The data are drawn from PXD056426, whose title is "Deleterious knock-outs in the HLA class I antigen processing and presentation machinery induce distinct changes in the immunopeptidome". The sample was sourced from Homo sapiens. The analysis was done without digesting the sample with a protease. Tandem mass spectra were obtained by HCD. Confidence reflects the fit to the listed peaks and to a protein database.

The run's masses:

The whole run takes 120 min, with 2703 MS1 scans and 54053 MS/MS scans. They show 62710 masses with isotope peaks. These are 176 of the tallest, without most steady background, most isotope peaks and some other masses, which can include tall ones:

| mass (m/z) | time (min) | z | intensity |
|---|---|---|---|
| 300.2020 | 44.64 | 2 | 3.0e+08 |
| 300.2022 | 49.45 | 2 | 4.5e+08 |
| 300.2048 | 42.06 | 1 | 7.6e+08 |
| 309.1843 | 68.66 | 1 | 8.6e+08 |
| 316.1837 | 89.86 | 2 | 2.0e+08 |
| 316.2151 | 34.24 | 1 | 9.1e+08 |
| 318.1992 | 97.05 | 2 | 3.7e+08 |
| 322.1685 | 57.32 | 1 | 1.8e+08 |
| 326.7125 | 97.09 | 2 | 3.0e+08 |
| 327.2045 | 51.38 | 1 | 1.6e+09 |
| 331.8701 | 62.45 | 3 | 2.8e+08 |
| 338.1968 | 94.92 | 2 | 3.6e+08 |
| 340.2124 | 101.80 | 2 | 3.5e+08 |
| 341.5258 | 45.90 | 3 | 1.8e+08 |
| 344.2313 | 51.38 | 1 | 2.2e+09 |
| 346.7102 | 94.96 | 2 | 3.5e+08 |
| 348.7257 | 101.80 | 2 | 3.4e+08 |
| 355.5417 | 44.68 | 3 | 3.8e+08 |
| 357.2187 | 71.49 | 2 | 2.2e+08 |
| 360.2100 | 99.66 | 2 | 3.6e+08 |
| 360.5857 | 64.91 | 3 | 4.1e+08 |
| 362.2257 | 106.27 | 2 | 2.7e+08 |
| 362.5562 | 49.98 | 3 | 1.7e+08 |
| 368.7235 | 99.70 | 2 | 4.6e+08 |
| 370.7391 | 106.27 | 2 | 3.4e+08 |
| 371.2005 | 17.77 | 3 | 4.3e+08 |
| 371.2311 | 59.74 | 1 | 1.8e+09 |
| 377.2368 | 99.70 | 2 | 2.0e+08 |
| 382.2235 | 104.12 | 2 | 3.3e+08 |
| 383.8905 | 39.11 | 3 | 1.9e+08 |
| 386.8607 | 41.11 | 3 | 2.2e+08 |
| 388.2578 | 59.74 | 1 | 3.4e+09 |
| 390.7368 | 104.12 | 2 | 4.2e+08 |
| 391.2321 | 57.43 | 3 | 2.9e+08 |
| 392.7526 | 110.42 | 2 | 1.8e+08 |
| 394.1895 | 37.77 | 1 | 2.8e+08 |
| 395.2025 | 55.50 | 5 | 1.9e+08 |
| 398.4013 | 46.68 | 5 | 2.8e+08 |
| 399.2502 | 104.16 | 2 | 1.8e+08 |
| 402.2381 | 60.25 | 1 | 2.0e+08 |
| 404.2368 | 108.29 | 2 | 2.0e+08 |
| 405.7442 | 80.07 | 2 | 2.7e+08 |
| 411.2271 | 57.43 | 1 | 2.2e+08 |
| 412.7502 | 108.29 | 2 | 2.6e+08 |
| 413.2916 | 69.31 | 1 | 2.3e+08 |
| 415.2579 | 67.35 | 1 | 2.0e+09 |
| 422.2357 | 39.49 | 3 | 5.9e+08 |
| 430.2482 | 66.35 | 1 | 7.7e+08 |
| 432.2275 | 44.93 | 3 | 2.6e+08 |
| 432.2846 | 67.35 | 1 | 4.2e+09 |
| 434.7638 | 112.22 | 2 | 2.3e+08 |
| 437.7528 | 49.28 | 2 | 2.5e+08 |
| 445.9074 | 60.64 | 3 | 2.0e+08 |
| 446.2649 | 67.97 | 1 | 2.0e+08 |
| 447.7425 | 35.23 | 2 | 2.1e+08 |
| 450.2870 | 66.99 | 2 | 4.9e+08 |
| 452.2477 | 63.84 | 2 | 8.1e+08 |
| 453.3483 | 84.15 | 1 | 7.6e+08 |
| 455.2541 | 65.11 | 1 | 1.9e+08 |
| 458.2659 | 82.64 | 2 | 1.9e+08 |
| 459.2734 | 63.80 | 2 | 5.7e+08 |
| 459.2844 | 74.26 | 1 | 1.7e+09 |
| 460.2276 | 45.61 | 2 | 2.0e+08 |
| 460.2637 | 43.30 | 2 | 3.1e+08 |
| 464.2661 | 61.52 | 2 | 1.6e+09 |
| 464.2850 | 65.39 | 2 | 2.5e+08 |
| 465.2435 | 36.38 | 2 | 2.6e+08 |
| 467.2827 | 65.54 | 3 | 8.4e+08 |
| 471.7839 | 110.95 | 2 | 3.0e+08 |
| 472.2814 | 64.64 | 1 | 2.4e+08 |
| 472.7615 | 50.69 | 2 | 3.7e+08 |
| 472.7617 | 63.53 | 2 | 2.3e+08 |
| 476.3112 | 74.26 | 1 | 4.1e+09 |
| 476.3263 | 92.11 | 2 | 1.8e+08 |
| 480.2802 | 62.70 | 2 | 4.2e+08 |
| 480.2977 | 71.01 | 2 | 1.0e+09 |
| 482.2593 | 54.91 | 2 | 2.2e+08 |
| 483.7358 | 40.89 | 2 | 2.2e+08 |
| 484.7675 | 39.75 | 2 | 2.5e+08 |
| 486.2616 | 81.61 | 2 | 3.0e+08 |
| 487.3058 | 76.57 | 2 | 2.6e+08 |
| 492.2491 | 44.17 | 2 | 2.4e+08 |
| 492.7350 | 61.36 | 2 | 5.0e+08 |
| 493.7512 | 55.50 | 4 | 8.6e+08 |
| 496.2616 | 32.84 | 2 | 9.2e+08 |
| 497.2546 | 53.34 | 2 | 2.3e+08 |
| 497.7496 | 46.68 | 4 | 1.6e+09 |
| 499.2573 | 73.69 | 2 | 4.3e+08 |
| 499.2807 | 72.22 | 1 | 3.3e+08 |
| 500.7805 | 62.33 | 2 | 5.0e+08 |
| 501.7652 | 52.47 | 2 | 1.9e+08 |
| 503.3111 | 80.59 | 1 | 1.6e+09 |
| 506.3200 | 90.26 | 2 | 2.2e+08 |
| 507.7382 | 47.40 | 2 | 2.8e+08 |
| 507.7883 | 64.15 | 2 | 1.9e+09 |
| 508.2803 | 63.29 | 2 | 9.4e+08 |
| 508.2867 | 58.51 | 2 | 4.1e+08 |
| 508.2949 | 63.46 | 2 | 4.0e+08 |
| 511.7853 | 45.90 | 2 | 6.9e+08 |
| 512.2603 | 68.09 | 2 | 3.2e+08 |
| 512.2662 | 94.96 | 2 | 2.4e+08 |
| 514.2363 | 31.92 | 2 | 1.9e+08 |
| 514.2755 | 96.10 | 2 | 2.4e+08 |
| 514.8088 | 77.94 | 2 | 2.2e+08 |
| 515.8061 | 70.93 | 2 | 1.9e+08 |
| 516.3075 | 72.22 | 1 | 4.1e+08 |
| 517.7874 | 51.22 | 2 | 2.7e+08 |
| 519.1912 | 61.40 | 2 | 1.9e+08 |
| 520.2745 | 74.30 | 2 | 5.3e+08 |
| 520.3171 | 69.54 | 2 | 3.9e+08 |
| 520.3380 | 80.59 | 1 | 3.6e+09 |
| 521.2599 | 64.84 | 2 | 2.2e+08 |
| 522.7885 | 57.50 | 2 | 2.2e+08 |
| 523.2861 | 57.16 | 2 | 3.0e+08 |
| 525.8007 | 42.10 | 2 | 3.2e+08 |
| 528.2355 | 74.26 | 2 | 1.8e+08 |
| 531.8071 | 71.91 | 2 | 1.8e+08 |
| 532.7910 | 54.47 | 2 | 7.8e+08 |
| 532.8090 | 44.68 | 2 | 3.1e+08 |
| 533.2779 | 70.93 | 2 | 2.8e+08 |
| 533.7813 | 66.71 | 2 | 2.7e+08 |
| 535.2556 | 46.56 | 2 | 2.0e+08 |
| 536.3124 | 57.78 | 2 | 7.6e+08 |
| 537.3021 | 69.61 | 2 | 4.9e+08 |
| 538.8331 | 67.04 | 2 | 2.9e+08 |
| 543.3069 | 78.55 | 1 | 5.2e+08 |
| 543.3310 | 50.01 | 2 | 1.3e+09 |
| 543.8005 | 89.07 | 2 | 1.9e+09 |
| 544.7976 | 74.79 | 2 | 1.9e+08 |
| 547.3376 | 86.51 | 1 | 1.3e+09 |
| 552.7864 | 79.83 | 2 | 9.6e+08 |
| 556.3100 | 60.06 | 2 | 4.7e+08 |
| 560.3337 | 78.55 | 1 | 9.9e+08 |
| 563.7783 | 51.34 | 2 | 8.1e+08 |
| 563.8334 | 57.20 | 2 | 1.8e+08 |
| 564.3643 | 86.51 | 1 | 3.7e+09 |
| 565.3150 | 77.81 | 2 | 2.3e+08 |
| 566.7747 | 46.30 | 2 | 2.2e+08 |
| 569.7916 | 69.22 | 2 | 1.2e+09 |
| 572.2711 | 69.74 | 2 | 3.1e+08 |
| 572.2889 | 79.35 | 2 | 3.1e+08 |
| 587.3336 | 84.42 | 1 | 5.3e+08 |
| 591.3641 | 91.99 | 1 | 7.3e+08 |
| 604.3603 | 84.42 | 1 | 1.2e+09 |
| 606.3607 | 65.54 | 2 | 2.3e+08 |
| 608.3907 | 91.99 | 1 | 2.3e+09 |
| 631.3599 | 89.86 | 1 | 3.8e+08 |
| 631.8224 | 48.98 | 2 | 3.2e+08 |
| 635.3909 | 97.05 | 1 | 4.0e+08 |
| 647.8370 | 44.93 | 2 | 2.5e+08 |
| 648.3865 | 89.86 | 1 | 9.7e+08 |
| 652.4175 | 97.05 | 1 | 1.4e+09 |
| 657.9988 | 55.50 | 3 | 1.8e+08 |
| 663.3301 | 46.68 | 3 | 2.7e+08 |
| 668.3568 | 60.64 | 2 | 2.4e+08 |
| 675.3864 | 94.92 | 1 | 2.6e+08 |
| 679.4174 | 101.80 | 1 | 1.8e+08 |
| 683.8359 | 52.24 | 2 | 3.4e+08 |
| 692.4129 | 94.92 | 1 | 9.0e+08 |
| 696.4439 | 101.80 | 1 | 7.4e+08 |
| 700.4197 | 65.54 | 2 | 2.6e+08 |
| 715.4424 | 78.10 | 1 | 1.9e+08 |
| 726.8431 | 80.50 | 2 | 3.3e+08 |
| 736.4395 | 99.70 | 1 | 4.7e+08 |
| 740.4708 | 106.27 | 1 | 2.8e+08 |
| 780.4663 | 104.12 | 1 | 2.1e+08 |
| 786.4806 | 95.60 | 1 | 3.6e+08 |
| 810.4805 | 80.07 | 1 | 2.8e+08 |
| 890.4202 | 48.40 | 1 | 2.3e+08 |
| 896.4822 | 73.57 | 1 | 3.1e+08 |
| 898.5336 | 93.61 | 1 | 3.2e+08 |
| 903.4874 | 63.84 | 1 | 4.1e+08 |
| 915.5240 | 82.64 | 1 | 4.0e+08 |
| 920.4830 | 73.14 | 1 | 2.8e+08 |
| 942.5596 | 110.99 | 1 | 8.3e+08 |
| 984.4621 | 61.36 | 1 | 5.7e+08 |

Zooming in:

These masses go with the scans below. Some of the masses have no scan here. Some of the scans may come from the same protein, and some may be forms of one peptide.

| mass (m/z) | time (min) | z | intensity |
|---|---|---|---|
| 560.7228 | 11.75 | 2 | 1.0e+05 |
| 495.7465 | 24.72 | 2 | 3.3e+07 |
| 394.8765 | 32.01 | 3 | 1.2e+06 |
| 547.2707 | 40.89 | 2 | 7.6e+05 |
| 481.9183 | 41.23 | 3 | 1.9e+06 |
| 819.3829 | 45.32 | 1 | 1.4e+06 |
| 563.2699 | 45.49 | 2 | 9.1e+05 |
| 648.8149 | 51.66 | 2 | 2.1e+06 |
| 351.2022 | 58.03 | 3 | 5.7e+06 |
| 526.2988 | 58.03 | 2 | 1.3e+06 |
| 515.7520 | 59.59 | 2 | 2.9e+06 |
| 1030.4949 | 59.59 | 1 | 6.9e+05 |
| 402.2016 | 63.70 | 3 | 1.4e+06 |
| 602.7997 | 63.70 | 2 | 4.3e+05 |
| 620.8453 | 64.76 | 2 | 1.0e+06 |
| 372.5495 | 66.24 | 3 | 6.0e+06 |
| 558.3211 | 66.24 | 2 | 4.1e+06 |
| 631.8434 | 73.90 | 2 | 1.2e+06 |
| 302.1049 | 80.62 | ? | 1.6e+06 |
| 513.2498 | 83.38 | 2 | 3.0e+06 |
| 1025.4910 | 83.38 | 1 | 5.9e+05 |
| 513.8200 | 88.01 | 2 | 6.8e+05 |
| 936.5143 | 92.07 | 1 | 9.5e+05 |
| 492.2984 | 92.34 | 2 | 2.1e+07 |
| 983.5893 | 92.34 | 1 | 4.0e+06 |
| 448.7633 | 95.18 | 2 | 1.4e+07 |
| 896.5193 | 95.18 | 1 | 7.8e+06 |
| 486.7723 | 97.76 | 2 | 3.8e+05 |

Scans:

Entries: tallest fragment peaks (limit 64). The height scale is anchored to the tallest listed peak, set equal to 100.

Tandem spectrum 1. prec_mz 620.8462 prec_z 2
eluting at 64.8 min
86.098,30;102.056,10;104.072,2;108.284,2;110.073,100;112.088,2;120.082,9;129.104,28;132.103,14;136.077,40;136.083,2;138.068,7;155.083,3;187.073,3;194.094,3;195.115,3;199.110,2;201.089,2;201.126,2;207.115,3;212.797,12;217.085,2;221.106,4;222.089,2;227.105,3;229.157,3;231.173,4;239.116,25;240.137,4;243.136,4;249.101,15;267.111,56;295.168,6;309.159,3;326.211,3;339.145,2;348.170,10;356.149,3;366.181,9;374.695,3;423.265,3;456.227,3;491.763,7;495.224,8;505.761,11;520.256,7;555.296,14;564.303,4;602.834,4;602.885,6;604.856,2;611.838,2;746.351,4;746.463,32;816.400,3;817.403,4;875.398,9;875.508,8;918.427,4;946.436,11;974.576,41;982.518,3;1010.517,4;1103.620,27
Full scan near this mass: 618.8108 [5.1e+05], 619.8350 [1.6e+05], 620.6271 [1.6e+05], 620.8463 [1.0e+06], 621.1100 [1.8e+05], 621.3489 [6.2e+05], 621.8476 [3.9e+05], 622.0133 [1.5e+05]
Candidate peptides:
  HEVEPRYVVL (prob. 99%)
Matched peaks:
132.10	y1
231.17	y2
746.46	y6
875.51	y7
974.58	y8
1103.62	y9
267.11	b2
366.18	b3
495.22	b4
374.70	b6++
456.23	b7++
1010.52	b8
505.76	b8++
555.30	b9++
249.10	b2-H2O
348.17	b3-H2O
239.12	a2
982.52	a8
611.84	p-H2O++
199.11	internal-EP-CO
227.11	internal-EP
86.10	immonium L/I
102.06	immonium E
110.07	immonium H
112.09	immonium R-NH3
136.08	immonium Y
Likely interfering peptide: REAYPEEAYI (2+, m/z 620.80): y2 295.17, b4 520.26, b6 746.35, b7 875.40, b8 946.44

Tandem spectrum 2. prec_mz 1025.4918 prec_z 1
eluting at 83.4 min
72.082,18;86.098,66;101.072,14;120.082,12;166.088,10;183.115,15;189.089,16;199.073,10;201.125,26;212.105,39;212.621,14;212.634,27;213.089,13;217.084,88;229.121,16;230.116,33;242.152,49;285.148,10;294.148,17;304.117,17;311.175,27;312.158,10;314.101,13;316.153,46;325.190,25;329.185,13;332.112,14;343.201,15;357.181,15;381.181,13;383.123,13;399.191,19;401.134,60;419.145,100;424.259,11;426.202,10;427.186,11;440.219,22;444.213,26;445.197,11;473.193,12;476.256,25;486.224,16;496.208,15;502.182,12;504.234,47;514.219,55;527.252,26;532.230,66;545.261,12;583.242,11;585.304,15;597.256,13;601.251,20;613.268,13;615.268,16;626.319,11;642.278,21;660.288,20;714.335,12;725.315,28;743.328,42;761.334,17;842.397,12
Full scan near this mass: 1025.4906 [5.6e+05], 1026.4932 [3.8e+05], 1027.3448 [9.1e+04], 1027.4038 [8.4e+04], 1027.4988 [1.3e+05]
Candidate peptides:
  SESDLQTVF (prob. 99%)
Matched peaks:
166.09	y1
217.08	b2
304.12	b3
419.15	b4
532.23	b5
660.29	b6
761.33	b7
476.26	y4-H2O
401.13	b4-H2O
514.22	b5-H2O
642.28	b6-H2O
743.33	b7-H2O
842.40	b8-H2O
189.09	a2
504.23	a5
183.12	internal-TV-H2O
201.13	internal-TV
212.11	internal-QT-H2O
229.12	internal-DL
230.12	internal-QT
242.15	internal-LQ
311.18	internal-QTV-H2O
314.10	internal-ESD-H2O
316.15	internal-SDL
325.19	internal-LQT-H2O
329.19	internal-QTV
332.11	internal-ESD
343.20	internal-LQT
357.18	internal-DLQ
444.21	internal-SDLQ
445.20	internal-ESDL
72.08	immonium V
86.10	immonium L/I
101.07	immonium Q
120.08	immonium F

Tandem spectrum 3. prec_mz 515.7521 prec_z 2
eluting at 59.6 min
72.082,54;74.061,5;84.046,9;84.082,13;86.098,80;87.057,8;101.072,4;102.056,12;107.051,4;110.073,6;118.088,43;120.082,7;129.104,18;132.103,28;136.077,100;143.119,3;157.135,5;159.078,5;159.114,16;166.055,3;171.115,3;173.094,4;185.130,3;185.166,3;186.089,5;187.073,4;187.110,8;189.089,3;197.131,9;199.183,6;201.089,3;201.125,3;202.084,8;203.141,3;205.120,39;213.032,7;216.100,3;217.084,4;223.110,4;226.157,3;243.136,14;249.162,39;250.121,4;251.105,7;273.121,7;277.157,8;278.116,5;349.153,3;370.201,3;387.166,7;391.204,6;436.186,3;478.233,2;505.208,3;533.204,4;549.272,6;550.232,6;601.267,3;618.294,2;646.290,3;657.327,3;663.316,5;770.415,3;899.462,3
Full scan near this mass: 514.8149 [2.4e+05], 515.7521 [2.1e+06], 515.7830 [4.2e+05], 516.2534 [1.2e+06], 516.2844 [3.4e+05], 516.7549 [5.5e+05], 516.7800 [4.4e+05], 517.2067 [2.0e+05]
Candidate peptides:
  YISNANYSV (prob. 99%)
Matched peaks:
118.09	y1
205.12	y2
277.16	b2
478.23	b4
549.27	b5
663.32	b6
187.11	y2-H2O
646.29	b6-NH3
249.16	a2
186.09	internal-NA
201.13	internal-IS
202.08	internal-SN
223.11	internal-YS-CO
250.12	internal-NY-CO
251.11	internal-YS
273.12	internal-SNA
278.12	internal-NY
349.15	internal-ANY
387.17	internal-SNAN
436.19	internal-ANYS
72.08	immonium V
86.10	immonium L/I
87.06	immonium N
136.08	immonium Y

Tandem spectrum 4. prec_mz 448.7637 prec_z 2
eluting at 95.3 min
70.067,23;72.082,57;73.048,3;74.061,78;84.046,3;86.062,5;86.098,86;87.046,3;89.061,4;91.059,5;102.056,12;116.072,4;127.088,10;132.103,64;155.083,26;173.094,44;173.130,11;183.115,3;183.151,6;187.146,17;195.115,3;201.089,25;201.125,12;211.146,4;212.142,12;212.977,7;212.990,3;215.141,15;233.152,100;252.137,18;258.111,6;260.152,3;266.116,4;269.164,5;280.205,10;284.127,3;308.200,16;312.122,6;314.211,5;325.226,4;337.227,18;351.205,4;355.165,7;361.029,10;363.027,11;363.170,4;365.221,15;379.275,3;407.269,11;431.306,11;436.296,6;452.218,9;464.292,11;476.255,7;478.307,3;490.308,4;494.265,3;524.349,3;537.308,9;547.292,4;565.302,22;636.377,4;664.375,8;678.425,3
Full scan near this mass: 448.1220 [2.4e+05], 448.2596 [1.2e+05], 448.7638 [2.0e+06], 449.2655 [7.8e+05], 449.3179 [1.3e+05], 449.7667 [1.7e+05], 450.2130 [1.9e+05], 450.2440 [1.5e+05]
Candidate peptides:
  AEGPPIVTL (prob. 99%)
Matched peaks:
132.10	y1
233.15	y2
201.09	b2
258.11	b3
355.17	b4
452.22	b5
565.30	b6
664.38	b7
215.14	y2-H2O
314.21	y3-H2O
524.35	y5-H2O
678.43	y7-H2O
547.29	b6-H2O
173.09	a2
537.31	a6
636.38	a7
127.09	internal-GP-CO
155.08	internal-GP
173.13	internal-VT-CO
183.12	internal-VT-H2O
183.15	internal-PI-CO
195.12	internal-PP
201.13	internal-VT
211.15	internal-PI
252.14	internal-GPP
266.12	internal-EGP-H2O
284.13	internal-EGP
308.20	internal-PPI
365.22	internal-GPPI
407.27	internal-PPIV
70.07	immonium P
72.08	immonium V
74.06	immonium T
84.05	immonium E-H2O
86.10	immonium L/I
102.06	immonium E

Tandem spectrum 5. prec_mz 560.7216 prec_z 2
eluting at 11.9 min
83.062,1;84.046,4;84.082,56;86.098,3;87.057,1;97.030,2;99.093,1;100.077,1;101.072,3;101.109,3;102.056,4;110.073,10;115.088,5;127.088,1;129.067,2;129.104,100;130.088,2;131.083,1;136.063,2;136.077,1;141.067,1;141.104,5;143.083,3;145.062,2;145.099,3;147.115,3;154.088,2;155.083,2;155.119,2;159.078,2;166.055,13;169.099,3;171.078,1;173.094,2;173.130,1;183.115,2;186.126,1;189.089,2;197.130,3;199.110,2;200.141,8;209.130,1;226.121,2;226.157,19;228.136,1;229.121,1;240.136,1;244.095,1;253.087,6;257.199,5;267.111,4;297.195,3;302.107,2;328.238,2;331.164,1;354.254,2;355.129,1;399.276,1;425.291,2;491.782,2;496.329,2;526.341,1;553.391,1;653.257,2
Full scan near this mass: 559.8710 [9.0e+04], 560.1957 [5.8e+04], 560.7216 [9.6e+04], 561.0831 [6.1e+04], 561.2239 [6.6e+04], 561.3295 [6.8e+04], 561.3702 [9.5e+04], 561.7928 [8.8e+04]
Candidate peptides:
  HEVDGDNTSM(ox) (prob. 90%)
Matched peaks:
166.06	y1
253.09	y2
267.11	b2
653.26	b6
189.09	y2-CH4SO
84.05	immonium E-H2O
87.06	immonium N
102.06	immonium E
110.07	immonium H

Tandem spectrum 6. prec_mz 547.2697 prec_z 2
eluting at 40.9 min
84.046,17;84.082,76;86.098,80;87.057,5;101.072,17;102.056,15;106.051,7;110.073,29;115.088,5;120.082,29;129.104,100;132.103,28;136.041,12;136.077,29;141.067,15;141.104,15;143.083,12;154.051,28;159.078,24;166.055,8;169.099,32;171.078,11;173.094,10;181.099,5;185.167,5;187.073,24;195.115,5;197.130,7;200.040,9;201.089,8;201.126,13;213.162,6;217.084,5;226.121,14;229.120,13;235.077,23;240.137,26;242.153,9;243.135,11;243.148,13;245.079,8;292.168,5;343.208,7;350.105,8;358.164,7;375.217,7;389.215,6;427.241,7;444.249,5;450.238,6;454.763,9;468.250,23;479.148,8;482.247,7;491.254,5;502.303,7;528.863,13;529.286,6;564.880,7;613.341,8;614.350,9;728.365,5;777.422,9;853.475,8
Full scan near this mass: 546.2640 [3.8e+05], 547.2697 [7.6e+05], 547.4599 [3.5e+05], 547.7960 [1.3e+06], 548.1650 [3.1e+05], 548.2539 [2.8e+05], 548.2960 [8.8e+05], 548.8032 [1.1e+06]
Candidate peptides:
  SM(ox)DEINKQL (prob. 99%)
Matched peaks:
132.10	y1
502.30	y4
235.08	b2
350.11	b3
479.15	b4
242.15	y2-H2O
243.14	y2-NH3
171.08	b2-CH4SO
84.05	immonium E-H2O
84.08	immonium K-NH3
86.10	immonium L/I
87.06	immonium N
101.07	immonium Q
102.06	immonium E

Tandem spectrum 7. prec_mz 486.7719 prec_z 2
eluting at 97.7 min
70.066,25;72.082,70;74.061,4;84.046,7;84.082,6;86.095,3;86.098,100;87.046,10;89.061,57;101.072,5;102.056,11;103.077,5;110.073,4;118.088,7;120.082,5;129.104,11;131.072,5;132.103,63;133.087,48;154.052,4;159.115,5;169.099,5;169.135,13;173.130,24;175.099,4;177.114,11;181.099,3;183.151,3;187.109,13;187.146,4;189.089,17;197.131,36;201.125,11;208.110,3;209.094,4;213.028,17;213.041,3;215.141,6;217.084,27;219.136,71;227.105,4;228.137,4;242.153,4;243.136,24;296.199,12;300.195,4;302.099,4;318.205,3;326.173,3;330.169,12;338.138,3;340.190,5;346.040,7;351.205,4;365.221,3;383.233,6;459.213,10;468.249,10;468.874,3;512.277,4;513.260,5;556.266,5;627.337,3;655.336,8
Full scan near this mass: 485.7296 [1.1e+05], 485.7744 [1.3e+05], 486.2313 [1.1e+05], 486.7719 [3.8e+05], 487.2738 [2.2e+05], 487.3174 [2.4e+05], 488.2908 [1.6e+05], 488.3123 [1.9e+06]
Candidate peptides:
  SELEPVVSL (prob. 99%)
Matched peaks:
132.10	y1
219.14	y2
318.21	y3
217.08	b2
330.17	b3
459.21	b4
556.27	b5
655.34	b6
201.13	y2-H2O
300.20	y3-H2O
189.09	a2
627.34	a6
159.12	internal-VS-CO
169.10	internal-VS-H2O
169.14	internal-PV-CO
187.11	internal-VS
197.13	internal-PV
209.09	internal-EP-H2O
215.14	internal-EL-CO
227.11	internal-EP
243.14	internal-EL
296.20	internal-PVV
326.17	internal-EPV
340.19	internal-LEP
383.23	internal-PVVS
70.07	immonium P
72.08	immonium V
84.05	immonium E-H2O
86.10	immonium L/I
102.06	immonium E

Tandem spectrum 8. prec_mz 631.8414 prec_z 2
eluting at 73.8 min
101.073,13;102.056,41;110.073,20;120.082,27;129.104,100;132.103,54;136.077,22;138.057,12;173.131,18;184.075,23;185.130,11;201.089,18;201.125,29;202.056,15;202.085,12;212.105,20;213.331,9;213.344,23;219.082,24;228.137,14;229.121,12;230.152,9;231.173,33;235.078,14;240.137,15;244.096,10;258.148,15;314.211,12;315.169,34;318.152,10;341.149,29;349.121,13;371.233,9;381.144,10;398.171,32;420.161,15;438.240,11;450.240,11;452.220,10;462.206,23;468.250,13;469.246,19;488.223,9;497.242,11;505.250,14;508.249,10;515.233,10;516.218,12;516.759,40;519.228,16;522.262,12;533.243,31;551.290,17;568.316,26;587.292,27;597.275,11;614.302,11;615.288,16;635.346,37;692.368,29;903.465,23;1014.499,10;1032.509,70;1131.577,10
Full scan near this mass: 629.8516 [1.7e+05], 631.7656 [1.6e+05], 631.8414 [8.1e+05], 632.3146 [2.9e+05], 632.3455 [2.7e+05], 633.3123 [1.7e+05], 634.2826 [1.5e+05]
Candidate peptides:
  KETYLGPNEVL (prob. 99%)
Matched peaks:
132.10	y1
231.17	y2
258.15	b2
522.26	b4
635.35	b5
692.37	b6
903.47	b8
1032.51	b9
516.76	b9++
1131.58	b10
240.14	b2-H2O
1014.50	b9-H2O
508.25	b9-NH3++
230.15	a2
341.15	internal-PNE
398.17	internal-GPNE
102.06	immonium E
136.08	immonium Y

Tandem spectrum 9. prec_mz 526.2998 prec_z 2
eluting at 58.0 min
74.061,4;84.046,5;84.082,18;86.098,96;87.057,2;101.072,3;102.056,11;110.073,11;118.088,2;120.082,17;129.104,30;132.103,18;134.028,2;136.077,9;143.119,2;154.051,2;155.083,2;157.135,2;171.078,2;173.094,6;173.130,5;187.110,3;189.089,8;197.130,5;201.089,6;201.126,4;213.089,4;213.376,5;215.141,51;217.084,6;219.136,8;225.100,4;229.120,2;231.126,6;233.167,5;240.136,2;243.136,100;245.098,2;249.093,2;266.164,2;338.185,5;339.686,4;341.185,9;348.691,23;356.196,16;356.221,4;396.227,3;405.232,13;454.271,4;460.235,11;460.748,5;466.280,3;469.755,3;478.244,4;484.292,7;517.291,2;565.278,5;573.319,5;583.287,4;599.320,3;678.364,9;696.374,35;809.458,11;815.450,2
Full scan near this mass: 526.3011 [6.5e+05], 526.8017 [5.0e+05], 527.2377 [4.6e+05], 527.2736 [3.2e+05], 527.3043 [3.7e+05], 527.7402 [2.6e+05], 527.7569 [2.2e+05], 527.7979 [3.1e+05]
Candidate peptides:
  LELPDKHSL (prob. 99%)
Matched peaks:
132.10	y1
219.14	y2
356.20	y3
484.29	y4
599.32	y5
809.46	y7
405.23	y7++
469.76	y8++
243.14	b2
356.22	b3
460.75	b8++
201.13	y2-H2O
338.19	y3-H2O
466.28	y4-H2O
396.23	y7-H2O++
815.45	b7-H2O
215.14	a2
517.29	p-H2O++
213.09	internal-PD
225.10	internal-HS
266.16	internal-KH
341.19	internal-PDK
454.27	internal-LPDK
478.24	internal-PDKH
565.28	internal-PDKHS
84.05	immonium E-H2O
84.08	immonium K-NH3
86.10	immonium L/I
102.06	immonium E
110.07	immonium H

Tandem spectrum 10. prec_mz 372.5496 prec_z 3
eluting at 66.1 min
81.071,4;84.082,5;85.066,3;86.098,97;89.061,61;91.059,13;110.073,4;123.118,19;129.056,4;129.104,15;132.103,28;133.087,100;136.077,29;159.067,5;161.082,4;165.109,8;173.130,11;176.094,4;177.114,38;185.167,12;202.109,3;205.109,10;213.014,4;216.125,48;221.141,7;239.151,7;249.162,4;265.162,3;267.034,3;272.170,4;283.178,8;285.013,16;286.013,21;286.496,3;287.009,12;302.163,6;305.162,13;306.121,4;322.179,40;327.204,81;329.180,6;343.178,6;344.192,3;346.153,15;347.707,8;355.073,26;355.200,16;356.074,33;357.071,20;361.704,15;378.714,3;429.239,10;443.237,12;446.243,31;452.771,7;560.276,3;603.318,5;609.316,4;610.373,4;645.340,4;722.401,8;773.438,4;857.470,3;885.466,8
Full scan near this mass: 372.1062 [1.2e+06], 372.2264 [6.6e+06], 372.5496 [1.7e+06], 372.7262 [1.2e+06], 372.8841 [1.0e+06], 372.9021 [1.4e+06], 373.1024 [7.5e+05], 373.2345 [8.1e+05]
Candidate peptides:
  SLHDRIYVI (prob. 98%)
Matched peaks:
132.10	y1
609.32	b5
305.16	b5++
722.40	b6
361.70	b6++
885.47	b7
443.24	b7++
173.13	a2
857.47	a7
86.10	immonium L/I
110.07	immonium H
136.08	immonium Y

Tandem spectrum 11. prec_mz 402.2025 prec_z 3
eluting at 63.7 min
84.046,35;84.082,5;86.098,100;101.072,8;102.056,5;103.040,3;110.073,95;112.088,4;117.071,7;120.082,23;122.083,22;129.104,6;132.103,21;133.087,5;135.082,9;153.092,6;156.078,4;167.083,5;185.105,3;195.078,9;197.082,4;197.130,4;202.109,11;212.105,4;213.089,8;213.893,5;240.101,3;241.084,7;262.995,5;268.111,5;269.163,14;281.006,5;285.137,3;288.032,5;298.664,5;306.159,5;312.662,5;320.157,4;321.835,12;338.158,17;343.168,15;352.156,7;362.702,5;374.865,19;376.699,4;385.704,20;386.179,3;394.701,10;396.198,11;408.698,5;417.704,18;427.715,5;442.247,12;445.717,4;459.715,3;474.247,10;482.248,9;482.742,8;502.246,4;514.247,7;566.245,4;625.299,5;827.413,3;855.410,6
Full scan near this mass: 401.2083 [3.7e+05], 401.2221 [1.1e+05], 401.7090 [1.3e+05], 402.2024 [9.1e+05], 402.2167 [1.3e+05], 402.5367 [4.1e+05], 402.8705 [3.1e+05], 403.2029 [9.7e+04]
Candidate peptides:
  QEIRDM(ox)FHL (prob. 99%)
Matched peaks:
132.10	y1
269.16	y2
417.70	y6++
474.25	y7++
385.70	y6-CH4SO++
408.70	y6-H2O++
442.25	y7-CH4SO++
240.10	b2-H2O
241.08	b2-NH3
625.30	b5-NH3
312.66	b5-H2O++
386.18	b6-H2O++
459.72	b7-H2O++
101.07	a1
396.20	p-H2O+++
285.14	internal-FH
566.25	internal-RDM(ox)F
84.05	immonium E-H2O
86.10	immonium L/I
102.06	immonium E
110.07	immonium H
112.09	immonium R-NH3
120.08	immonium F

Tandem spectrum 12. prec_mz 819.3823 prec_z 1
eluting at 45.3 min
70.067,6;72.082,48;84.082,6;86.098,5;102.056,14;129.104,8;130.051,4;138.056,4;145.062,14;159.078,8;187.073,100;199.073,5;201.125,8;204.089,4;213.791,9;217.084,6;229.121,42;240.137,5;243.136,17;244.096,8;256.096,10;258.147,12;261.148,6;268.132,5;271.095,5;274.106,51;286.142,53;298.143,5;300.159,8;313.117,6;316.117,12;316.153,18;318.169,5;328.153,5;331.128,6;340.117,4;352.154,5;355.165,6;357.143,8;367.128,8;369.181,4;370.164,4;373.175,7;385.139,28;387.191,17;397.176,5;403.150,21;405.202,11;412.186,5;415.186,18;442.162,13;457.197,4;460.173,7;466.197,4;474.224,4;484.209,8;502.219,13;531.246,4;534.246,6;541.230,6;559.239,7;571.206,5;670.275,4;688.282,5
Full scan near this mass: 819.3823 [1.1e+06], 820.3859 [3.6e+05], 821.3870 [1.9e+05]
Candidate peptides:
  GEVESGEL (prob. 99%)
Matched peaks:
261.15	y2
318.17	y3
405.20	y4
534.25	y5
187.07	b2
286.14	b3
415.19	b4
502.22	b5
559.24	b6
688.28	b7
243.14	y2-H2O
300.16	y3-H2O
387.19	y4-H2O
397.18	b4-H2O
484.21	b5-H2O
541.23	b6-H2O
670.28	b7-H2O
159.08	a2
258.15	a3
474.22	a5
531.25	a6
145.06	internal-SG
199.07	internal-ES-H2O
201.13	internal-EV-CO
217.08	internal-ES
229.12	internal-EV
256.10	internal-ESG-H2O
274.11	internal-ESG
298.14	internal-VES-H2O
316.15	internal-VES
373.18	internal-VESG
403.15	internal-ESGE
72.08	immonium V
86.10	immonium L/I
102.06	immonium E

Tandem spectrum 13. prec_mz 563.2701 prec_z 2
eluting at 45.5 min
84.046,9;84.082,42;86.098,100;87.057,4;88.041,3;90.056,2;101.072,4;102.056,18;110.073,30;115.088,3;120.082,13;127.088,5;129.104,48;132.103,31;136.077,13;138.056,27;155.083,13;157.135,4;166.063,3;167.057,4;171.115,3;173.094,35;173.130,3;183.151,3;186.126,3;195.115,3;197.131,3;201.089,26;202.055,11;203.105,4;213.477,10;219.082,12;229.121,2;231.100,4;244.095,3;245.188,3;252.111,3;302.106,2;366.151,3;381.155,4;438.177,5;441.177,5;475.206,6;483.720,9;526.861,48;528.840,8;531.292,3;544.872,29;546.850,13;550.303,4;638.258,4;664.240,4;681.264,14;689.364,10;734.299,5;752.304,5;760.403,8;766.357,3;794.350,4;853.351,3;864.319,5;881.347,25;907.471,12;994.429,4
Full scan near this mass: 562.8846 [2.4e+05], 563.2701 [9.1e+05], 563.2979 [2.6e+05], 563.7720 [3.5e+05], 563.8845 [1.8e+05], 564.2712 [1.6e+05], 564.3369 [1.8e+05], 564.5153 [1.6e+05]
Candidate peptides:
  AEDNAHNEIL (prob. 99%)
Matched peaks:
132.10	y1
245.19	y2
201.09	b2
638.26	b6
752.30	b7
881.35	b8
441.18	b8++
994.43	b9
734.30	b7-H2O
864.32	b8-NH3
173.09	a2
853.35	a8
381.16	internal-HNE
438.18	internal-DNAH
84.05	immonium E-H2O
86.10	immonium L/I
87.06	immonium N
88.04	immonium D
102.06	immonium E
110.07	immonium H

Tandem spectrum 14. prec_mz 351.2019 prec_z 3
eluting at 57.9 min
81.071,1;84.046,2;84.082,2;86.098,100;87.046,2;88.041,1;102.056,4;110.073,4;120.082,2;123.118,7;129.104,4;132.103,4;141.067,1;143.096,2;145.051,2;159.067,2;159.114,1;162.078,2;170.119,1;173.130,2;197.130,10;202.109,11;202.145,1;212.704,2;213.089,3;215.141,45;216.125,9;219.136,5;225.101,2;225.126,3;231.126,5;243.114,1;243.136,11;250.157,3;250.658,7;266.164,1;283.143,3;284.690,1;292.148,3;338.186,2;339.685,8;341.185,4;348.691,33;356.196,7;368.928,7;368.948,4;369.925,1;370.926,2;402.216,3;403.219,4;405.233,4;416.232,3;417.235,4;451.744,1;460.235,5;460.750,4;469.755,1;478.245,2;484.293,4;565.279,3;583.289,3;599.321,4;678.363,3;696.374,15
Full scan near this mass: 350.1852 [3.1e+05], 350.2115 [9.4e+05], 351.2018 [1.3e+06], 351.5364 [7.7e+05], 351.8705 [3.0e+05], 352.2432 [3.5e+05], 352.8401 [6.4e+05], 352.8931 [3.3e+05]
The same neutral mass as scan 9, in a different charge state and at about the same time. The peaks in common include scan 9's b8++, y1, y2, y3, y4, y5, y7++ and y8++.
Candidate peptides:
  LELPDKHSL (prob. 99%)
Matched peaks:
132.10	y1
219.14	y2
356.20	y3
484.29	y4
599.32	y5
405.23	y7++
469.76	y8++
243.14	b2
417.24	b7++
460.75	b8++
338.19	y3-H2O
225.13	b2-H2O
451.74	b8-H2O++
215.14	a2
213.09	internal-PD
225.10	internal-HS
266.16	internal-KH
341.19	internal-PDK
478.25	internal-PDKH
565.28	internal-PDKHS
84.05	immonium E-H2O
84.08	immonium K-NH3
86.10	immonium L/I
88.04	immonium D
102.06	immonium E
110.07	immonium H

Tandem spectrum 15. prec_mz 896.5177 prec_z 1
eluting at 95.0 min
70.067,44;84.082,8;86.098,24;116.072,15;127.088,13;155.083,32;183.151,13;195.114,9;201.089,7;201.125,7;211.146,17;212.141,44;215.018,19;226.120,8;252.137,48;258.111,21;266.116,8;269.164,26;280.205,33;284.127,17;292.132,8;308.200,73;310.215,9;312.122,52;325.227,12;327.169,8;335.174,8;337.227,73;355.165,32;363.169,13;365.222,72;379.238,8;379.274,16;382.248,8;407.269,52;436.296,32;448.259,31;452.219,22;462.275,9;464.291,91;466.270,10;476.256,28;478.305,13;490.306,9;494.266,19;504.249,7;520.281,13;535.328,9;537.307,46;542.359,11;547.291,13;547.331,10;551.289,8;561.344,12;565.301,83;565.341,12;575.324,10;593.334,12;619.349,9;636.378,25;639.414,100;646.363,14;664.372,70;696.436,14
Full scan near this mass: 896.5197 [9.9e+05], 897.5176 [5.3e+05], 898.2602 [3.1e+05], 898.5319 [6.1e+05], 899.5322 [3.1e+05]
The same neutral mass as scan 4, in a different charge state and at about the same time. The peaks in common include that scan's b2, b3, b4, b5, b6 and b7.
Candidate peptides:
  AEGPPIVTL (prob. 99%)
Matched peaks:
542.36	y5
639.41	y6
696.44	y7
201.09	b2
258.11	b3
355.17	b4
452.22	b5
565.30	b6
664.37	b7
547.29	b6-H2O
646.36	b7-H2O
327.17	a4
537.31	a6
636.38	a7
252.14	internal-GPP
266.12	internal-EGP-H2O
284.13	internal-EGP
308.20	internal-PPI
310.22	internal-PIV
365.22	internal-GPPI
407.27	internal-PPIV
70.07	immonium P
86.10	immonium L/I

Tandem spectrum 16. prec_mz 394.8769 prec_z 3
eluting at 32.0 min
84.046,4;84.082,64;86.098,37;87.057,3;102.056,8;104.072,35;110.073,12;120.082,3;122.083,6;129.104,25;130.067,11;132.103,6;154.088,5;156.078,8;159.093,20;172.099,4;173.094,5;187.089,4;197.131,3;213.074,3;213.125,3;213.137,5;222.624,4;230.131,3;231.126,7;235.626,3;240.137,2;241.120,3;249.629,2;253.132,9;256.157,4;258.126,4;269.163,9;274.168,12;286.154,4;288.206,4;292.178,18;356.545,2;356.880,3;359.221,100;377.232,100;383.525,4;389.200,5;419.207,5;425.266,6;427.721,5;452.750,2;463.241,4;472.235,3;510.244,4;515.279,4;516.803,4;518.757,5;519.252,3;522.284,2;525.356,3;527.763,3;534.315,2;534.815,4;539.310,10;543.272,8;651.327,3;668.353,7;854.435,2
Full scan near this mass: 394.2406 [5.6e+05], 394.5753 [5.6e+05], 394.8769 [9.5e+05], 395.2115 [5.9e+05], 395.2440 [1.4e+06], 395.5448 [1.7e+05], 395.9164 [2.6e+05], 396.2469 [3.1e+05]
Candidate peptides:
  KEAWENHRL (prob. 99%)
Matched peaks:
132.10	y1
288.21	y2
425.27	y3
213.14	y3++
539.31	y4
668.35	y5
854.44	y6
427.72	y6++
463.24	y7++
527.76	y8++
522.28	y4-NH3
651.33	y5-NH3
419.21	y6-NH3++
518.76	y8-H2O++
519.25	y8-NH3++
240.14	b2-H2O
241.12	b2-NH3
389.20	p-NH3+++
84.05	immonium E-H2O
84.08	immonium K-NH3
86.10	immonium L/I
87.06	immonium N
102.06	immonium E
110.07	immonium H
159.09	immonium W

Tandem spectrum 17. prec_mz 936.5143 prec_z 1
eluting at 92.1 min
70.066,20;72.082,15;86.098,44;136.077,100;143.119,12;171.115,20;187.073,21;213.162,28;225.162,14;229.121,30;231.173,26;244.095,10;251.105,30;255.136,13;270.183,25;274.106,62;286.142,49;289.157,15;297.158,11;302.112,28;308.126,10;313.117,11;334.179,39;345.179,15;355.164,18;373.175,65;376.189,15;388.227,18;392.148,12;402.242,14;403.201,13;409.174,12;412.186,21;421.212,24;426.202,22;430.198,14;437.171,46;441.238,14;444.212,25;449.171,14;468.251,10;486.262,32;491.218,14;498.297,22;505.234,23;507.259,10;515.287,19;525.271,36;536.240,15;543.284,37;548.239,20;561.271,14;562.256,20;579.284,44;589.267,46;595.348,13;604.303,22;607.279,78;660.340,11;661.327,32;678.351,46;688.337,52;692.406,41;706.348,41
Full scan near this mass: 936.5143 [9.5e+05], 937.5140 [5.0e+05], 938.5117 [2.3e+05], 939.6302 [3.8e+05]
Candidate peptides:
  GLYSGEVLV (prob. 95%)
Matched peaks:
231.17	y2
171.12	b2
334.18	b3
421.21	b4
607.28	b6
706.35	b7
213.16	y2-H2O
498.30	y5-H2O
403.20	b4-H2O
589.27	b6-H2O
688.34	b7-H2O
143.12	a2
579.28	a6
678.35	a7
274.11	internal-SGE
286.14	internal-GEV
308.13	internal-YSG
373.18	internal-SGEV
437.17	internal-YSGE
72.08	immonium V
86.10	immonium L/I
136.08	immonium Y

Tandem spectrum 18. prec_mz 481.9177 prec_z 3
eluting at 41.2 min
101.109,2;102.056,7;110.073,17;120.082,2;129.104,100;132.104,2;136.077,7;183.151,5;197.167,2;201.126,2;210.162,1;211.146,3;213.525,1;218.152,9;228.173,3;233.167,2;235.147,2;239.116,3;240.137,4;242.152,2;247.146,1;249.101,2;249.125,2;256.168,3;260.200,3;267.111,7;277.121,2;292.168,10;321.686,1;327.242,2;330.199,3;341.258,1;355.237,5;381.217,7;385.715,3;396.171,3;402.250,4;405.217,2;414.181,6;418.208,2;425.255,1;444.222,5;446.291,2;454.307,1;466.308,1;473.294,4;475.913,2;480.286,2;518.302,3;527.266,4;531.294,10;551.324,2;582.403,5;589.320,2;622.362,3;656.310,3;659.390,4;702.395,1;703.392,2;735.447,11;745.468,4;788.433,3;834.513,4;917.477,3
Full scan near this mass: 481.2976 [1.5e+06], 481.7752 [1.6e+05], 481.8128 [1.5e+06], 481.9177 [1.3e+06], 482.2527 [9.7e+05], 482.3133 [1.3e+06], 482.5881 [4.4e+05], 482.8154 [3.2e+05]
Candidate peptides:
  HEFIEEKENRL (prob. 99%)
Matched peaks:
132.10	y1
402.25	y3
531.29	y4
659.39	y5
330.20	y5++
788.43	y6
917.48	y7
589.32	y9++
267.11	b2
414.18	b3
527.27	b4
656.31	b5
321.69	y5-NH3++
385.72	y6-H2O++
249.10	b2-H2O
396.17	b3-H2O
239.12	a2
475.91	p-H2O+++
101.11	immonium K
102.06	immonium E
110.07	immonium H
120.08	immonium F
Likely interfering peptide: KVLAAVYKA (2+, m/z 481.81): y2 218.15, b2 228.17, b3 341.26, y3 381.22, y4 480.29, y5 551.32, b6 582.40, y6 622.36, y7 735.45, b7 745.47, y8 834.51

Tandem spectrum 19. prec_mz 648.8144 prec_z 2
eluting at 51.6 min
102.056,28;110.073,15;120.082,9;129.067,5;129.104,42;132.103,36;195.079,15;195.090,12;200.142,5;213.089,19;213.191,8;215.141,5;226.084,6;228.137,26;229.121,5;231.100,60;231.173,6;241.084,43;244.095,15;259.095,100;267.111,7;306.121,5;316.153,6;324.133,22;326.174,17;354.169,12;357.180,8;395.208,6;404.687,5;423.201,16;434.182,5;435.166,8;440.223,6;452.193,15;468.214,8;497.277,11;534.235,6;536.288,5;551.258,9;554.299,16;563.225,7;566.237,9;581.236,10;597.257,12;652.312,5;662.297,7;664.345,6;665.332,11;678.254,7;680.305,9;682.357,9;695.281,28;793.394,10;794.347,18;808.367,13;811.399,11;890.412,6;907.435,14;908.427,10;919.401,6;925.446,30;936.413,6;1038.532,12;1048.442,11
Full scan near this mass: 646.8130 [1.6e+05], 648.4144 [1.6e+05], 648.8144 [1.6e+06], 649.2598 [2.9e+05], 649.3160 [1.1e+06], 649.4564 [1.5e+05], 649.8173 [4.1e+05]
Candidate peptides:
  EEINEQGHEVL (prob. 99%)
Matched peaks:
132.10	y1
231.17	y2
497.28	y4
554.30	y5
682.36	y6
811.40	y7
925.45	y8
1038.53	y9
259.10	b2
536.29	y5-H2O
664.35	y6-H2O
665.33	y6-NH3
793.39	y7-H2O
907.44	y8-H2O
908.43	y8-NH3
241.08	b2-H2O
354.17	b3-H2O
468.21	b4-H2O
597.26	b5-H2O
919.40	b8-H2O
1048.44	b9-H2O
102.06	a1
231.10	a2
195.09	internal-GH
200.14	internal-IN-CO
226.08	internal-NE-H2O
228.14	internal-IN
229.12	internal-EV
244.10	internal-NE
267.11	internal-HE
306.12	internal-GHE-H2O
324.13	internal-GHE
357.18	internal-EIN
423.20	internal-GHEV
452.19	internal-EQGH
110.07	immonium H

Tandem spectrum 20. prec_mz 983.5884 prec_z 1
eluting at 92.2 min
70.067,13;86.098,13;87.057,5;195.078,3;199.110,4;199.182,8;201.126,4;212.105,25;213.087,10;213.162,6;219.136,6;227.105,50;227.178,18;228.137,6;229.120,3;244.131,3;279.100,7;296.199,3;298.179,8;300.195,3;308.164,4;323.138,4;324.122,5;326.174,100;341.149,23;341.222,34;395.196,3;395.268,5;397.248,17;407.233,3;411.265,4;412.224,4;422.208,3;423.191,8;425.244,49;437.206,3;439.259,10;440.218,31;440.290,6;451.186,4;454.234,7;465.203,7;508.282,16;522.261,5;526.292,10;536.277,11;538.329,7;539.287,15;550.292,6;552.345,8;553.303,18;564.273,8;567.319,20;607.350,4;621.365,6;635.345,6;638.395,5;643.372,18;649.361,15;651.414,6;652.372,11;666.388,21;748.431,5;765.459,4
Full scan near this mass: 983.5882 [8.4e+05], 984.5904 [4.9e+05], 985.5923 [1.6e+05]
Candidate peptides:
  ILNPEVVTV (prob. 99%)
Matched peaks:
219.14	y2
643.37	y6
227.18	b2
341.22	b3
567.32	b5
666.39	b6
765.46	b7
201.13	y2-H2O
300.20	y3-H2O
550.29	b5-NH3
649.36	b6-NH3
748.43	b7-NH3
199.18	a2
638.40	a6
308.16	internal-PEV-H2O
323.14	internal-NPE-H2O
326.17	internal-PEV
341.15	internal-NPE
425.24	internal-PEVV
440.22	internal-NPEV
454.23	internal-LNPE
526.29	internal-PEVVT
70.07	immonium P
86.10	immonium L/I
87.06	immonium N

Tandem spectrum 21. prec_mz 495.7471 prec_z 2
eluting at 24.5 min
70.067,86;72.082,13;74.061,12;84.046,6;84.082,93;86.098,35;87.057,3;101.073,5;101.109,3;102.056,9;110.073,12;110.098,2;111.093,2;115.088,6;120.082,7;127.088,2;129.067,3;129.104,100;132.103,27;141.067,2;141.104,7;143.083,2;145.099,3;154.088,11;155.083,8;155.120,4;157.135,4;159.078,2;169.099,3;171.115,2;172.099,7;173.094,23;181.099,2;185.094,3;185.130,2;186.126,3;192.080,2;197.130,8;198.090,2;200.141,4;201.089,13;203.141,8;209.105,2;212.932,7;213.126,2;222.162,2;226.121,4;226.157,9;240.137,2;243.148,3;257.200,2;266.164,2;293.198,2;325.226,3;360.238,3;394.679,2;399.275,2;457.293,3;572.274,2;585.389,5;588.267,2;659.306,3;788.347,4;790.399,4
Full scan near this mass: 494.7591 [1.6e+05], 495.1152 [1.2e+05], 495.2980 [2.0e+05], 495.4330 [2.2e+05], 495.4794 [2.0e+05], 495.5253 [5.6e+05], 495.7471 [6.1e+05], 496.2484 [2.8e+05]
Candidate peptides:
  AENKESEAL (prob. 99%)
Matched peaks:
132.10	y1
203.14	y2
790.40	y7
201.09	b2
572.27	b5
659.31	b6
788.35	b7
394.68	b7++
185.13	y2-H2O
173.09	a2
84.05	immonium E-H2O
84.08	immonium K-NH3
86.10	immonium L/I
87.06	immonium N
101.11	immonium K
102.06	immonium E

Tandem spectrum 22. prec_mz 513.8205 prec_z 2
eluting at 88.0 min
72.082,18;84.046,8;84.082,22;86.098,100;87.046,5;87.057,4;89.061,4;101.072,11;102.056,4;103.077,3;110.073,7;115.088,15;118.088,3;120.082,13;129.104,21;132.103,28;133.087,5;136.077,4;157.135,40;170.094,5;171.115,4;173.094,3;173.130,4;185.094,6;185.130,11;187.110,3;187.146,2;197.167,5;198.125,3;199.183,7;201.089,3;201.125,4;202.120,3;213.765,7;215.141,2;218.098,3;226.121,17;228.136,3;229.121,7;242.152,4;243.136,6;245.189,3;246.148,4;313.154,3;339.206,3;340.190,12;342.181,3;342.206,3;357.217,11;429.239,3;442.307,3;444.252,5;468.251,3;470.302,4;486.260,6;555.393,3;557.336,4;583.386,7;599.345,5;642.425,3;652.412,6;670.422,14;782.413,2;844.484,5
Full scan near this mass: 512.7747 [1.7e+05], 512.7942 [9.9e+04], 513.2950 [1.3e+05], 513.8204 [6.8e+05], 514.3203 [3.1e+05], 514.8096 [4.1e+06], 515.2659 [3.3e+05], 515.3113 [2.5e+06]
Candidate peptides:
  KLDIISPQL (prob. 99%)
Matched peaks:
132.10	y1
444.25	y4
557.34	y5
357.22	b3
470.30	b4
583.39	b5
670.42	b6
242.15	y2-H2O
243.14	y2-NH3
339.21	b3-H2O
340.19	b3-NH3
652.41	b6-H2O
442.31	a4
555.39	a5
642.43	a6
313.15	internal-SPQ
342.21	internal-LDI
429.24	internal-DIIS
84.05	immonium Q-NH3
84.08	immonium K-NH3
86.10	immonium L/I
101.07	immonium Q

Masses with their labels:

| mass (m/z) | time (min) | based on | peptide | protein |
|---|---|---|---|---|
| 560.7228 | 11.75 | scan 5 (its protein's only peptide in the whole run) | HEVDGDNTSM(ox) | GIN1 (rests on one peptide) |
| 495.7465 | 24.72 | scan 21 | AENKESEAL | ERCC4 |
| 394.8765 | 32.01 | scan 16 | KEAWENHRL | USP4 |
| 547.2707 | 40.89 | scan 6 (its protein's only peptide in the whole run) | SM(ox)DEINKQL | TSNAX (rests on one peptide) |
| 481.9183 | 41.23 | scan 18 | HEFIEEKENRL | ANAPC1 |
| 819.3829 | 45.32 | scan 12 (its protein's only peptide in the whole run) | GEVESGEL | LBH (rests on one peptide) |
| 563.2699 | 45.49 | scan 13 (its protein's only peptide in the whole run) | AEDNAHNEIL | TNFRSF10A (rests on one peptide) |
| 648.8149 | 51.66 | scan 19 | EEINEQGHEVL | MLH1 |
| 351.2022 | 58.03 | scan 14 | LELPDKHSL | RPL7L1 |
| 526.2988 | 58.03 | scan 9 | LELPDKHSL | RPL7L1 |
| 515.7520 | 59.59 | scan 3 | YISNANYSV | MLH1 |
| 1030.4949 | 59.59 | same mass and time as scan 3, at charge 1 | YISNANYSV | MLH1 |
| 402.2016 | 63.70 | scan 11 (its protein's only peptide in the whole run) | QEIRDM(ox)FHL | UCK1 (rests on one peptide) |
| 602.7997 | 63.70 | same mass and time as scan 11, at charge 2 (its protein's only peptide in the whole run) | QEIRDM(ox)FHL | UCK1 (rests on one peptide) |
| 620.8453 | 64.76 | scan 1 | HEVEPRYVVL | ERCC4 |
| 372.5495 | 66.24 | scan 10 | SLHDRIYVI | KLHL12 |
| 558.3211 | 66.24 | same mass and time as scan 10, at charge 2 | SLHDRIYVI | KLHL12 |
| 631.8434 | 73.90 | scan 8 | KETYLGPNEVL | TASOR |
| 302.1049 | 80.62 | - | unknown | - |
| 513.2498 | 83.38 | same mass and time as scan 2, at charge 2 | SESDLQTVF | UBR7 |
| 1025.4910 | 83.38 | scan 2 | SESDLQTVF | UBR7 |
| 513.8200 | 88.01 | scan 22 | KLDIISPQL | TRIP11 |
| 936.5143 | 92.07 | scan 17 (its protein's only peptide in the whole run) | GLYSGEVLV | DYNC2I2 (rests on one peptide) |
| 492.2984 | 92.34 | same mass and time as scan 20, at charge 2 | ILNPEVVTV | TASOR |
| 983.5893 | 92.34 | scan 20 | ILNPEVVTV | TASOR |
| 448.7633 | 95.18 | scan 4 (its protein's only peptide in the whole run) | AEGPPIVTL | CRAT (rests on one peptide) |
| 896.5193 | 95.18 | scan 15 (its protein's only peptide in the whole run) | AEGPPIVTL | CRAT (rests on one peptide) |
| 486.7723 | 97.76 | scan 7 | SELEPVVSL | UBR7 |

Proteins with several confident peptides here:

- Scans 1 and 21: 2 peptides of DNA repair endonuclease XPF (ERCC4, Q92889). These scans cover residues 393-401 and 571-580 of its 916 residues.
- Scans 2 and 7: 2 peptides of Putative E3 ubiquitin-protein ligase UBR7 (UBR7, Q8N806). These scans cover residues 12-20 and 265-273 of its 425 residues.
- Scans 3 and 19: 2 peptides of DNA mismatch repair protein Mlh1 (MLH1, P40692). These scans cover residues 245-253 and 511-521 of its 756 residues.
- Scans 8 and 20: 2 peptides of Protein TASOR (TASOR, Q9UK61). These scans cover residues 413-423 and 1335-1343 of its 1670 residues.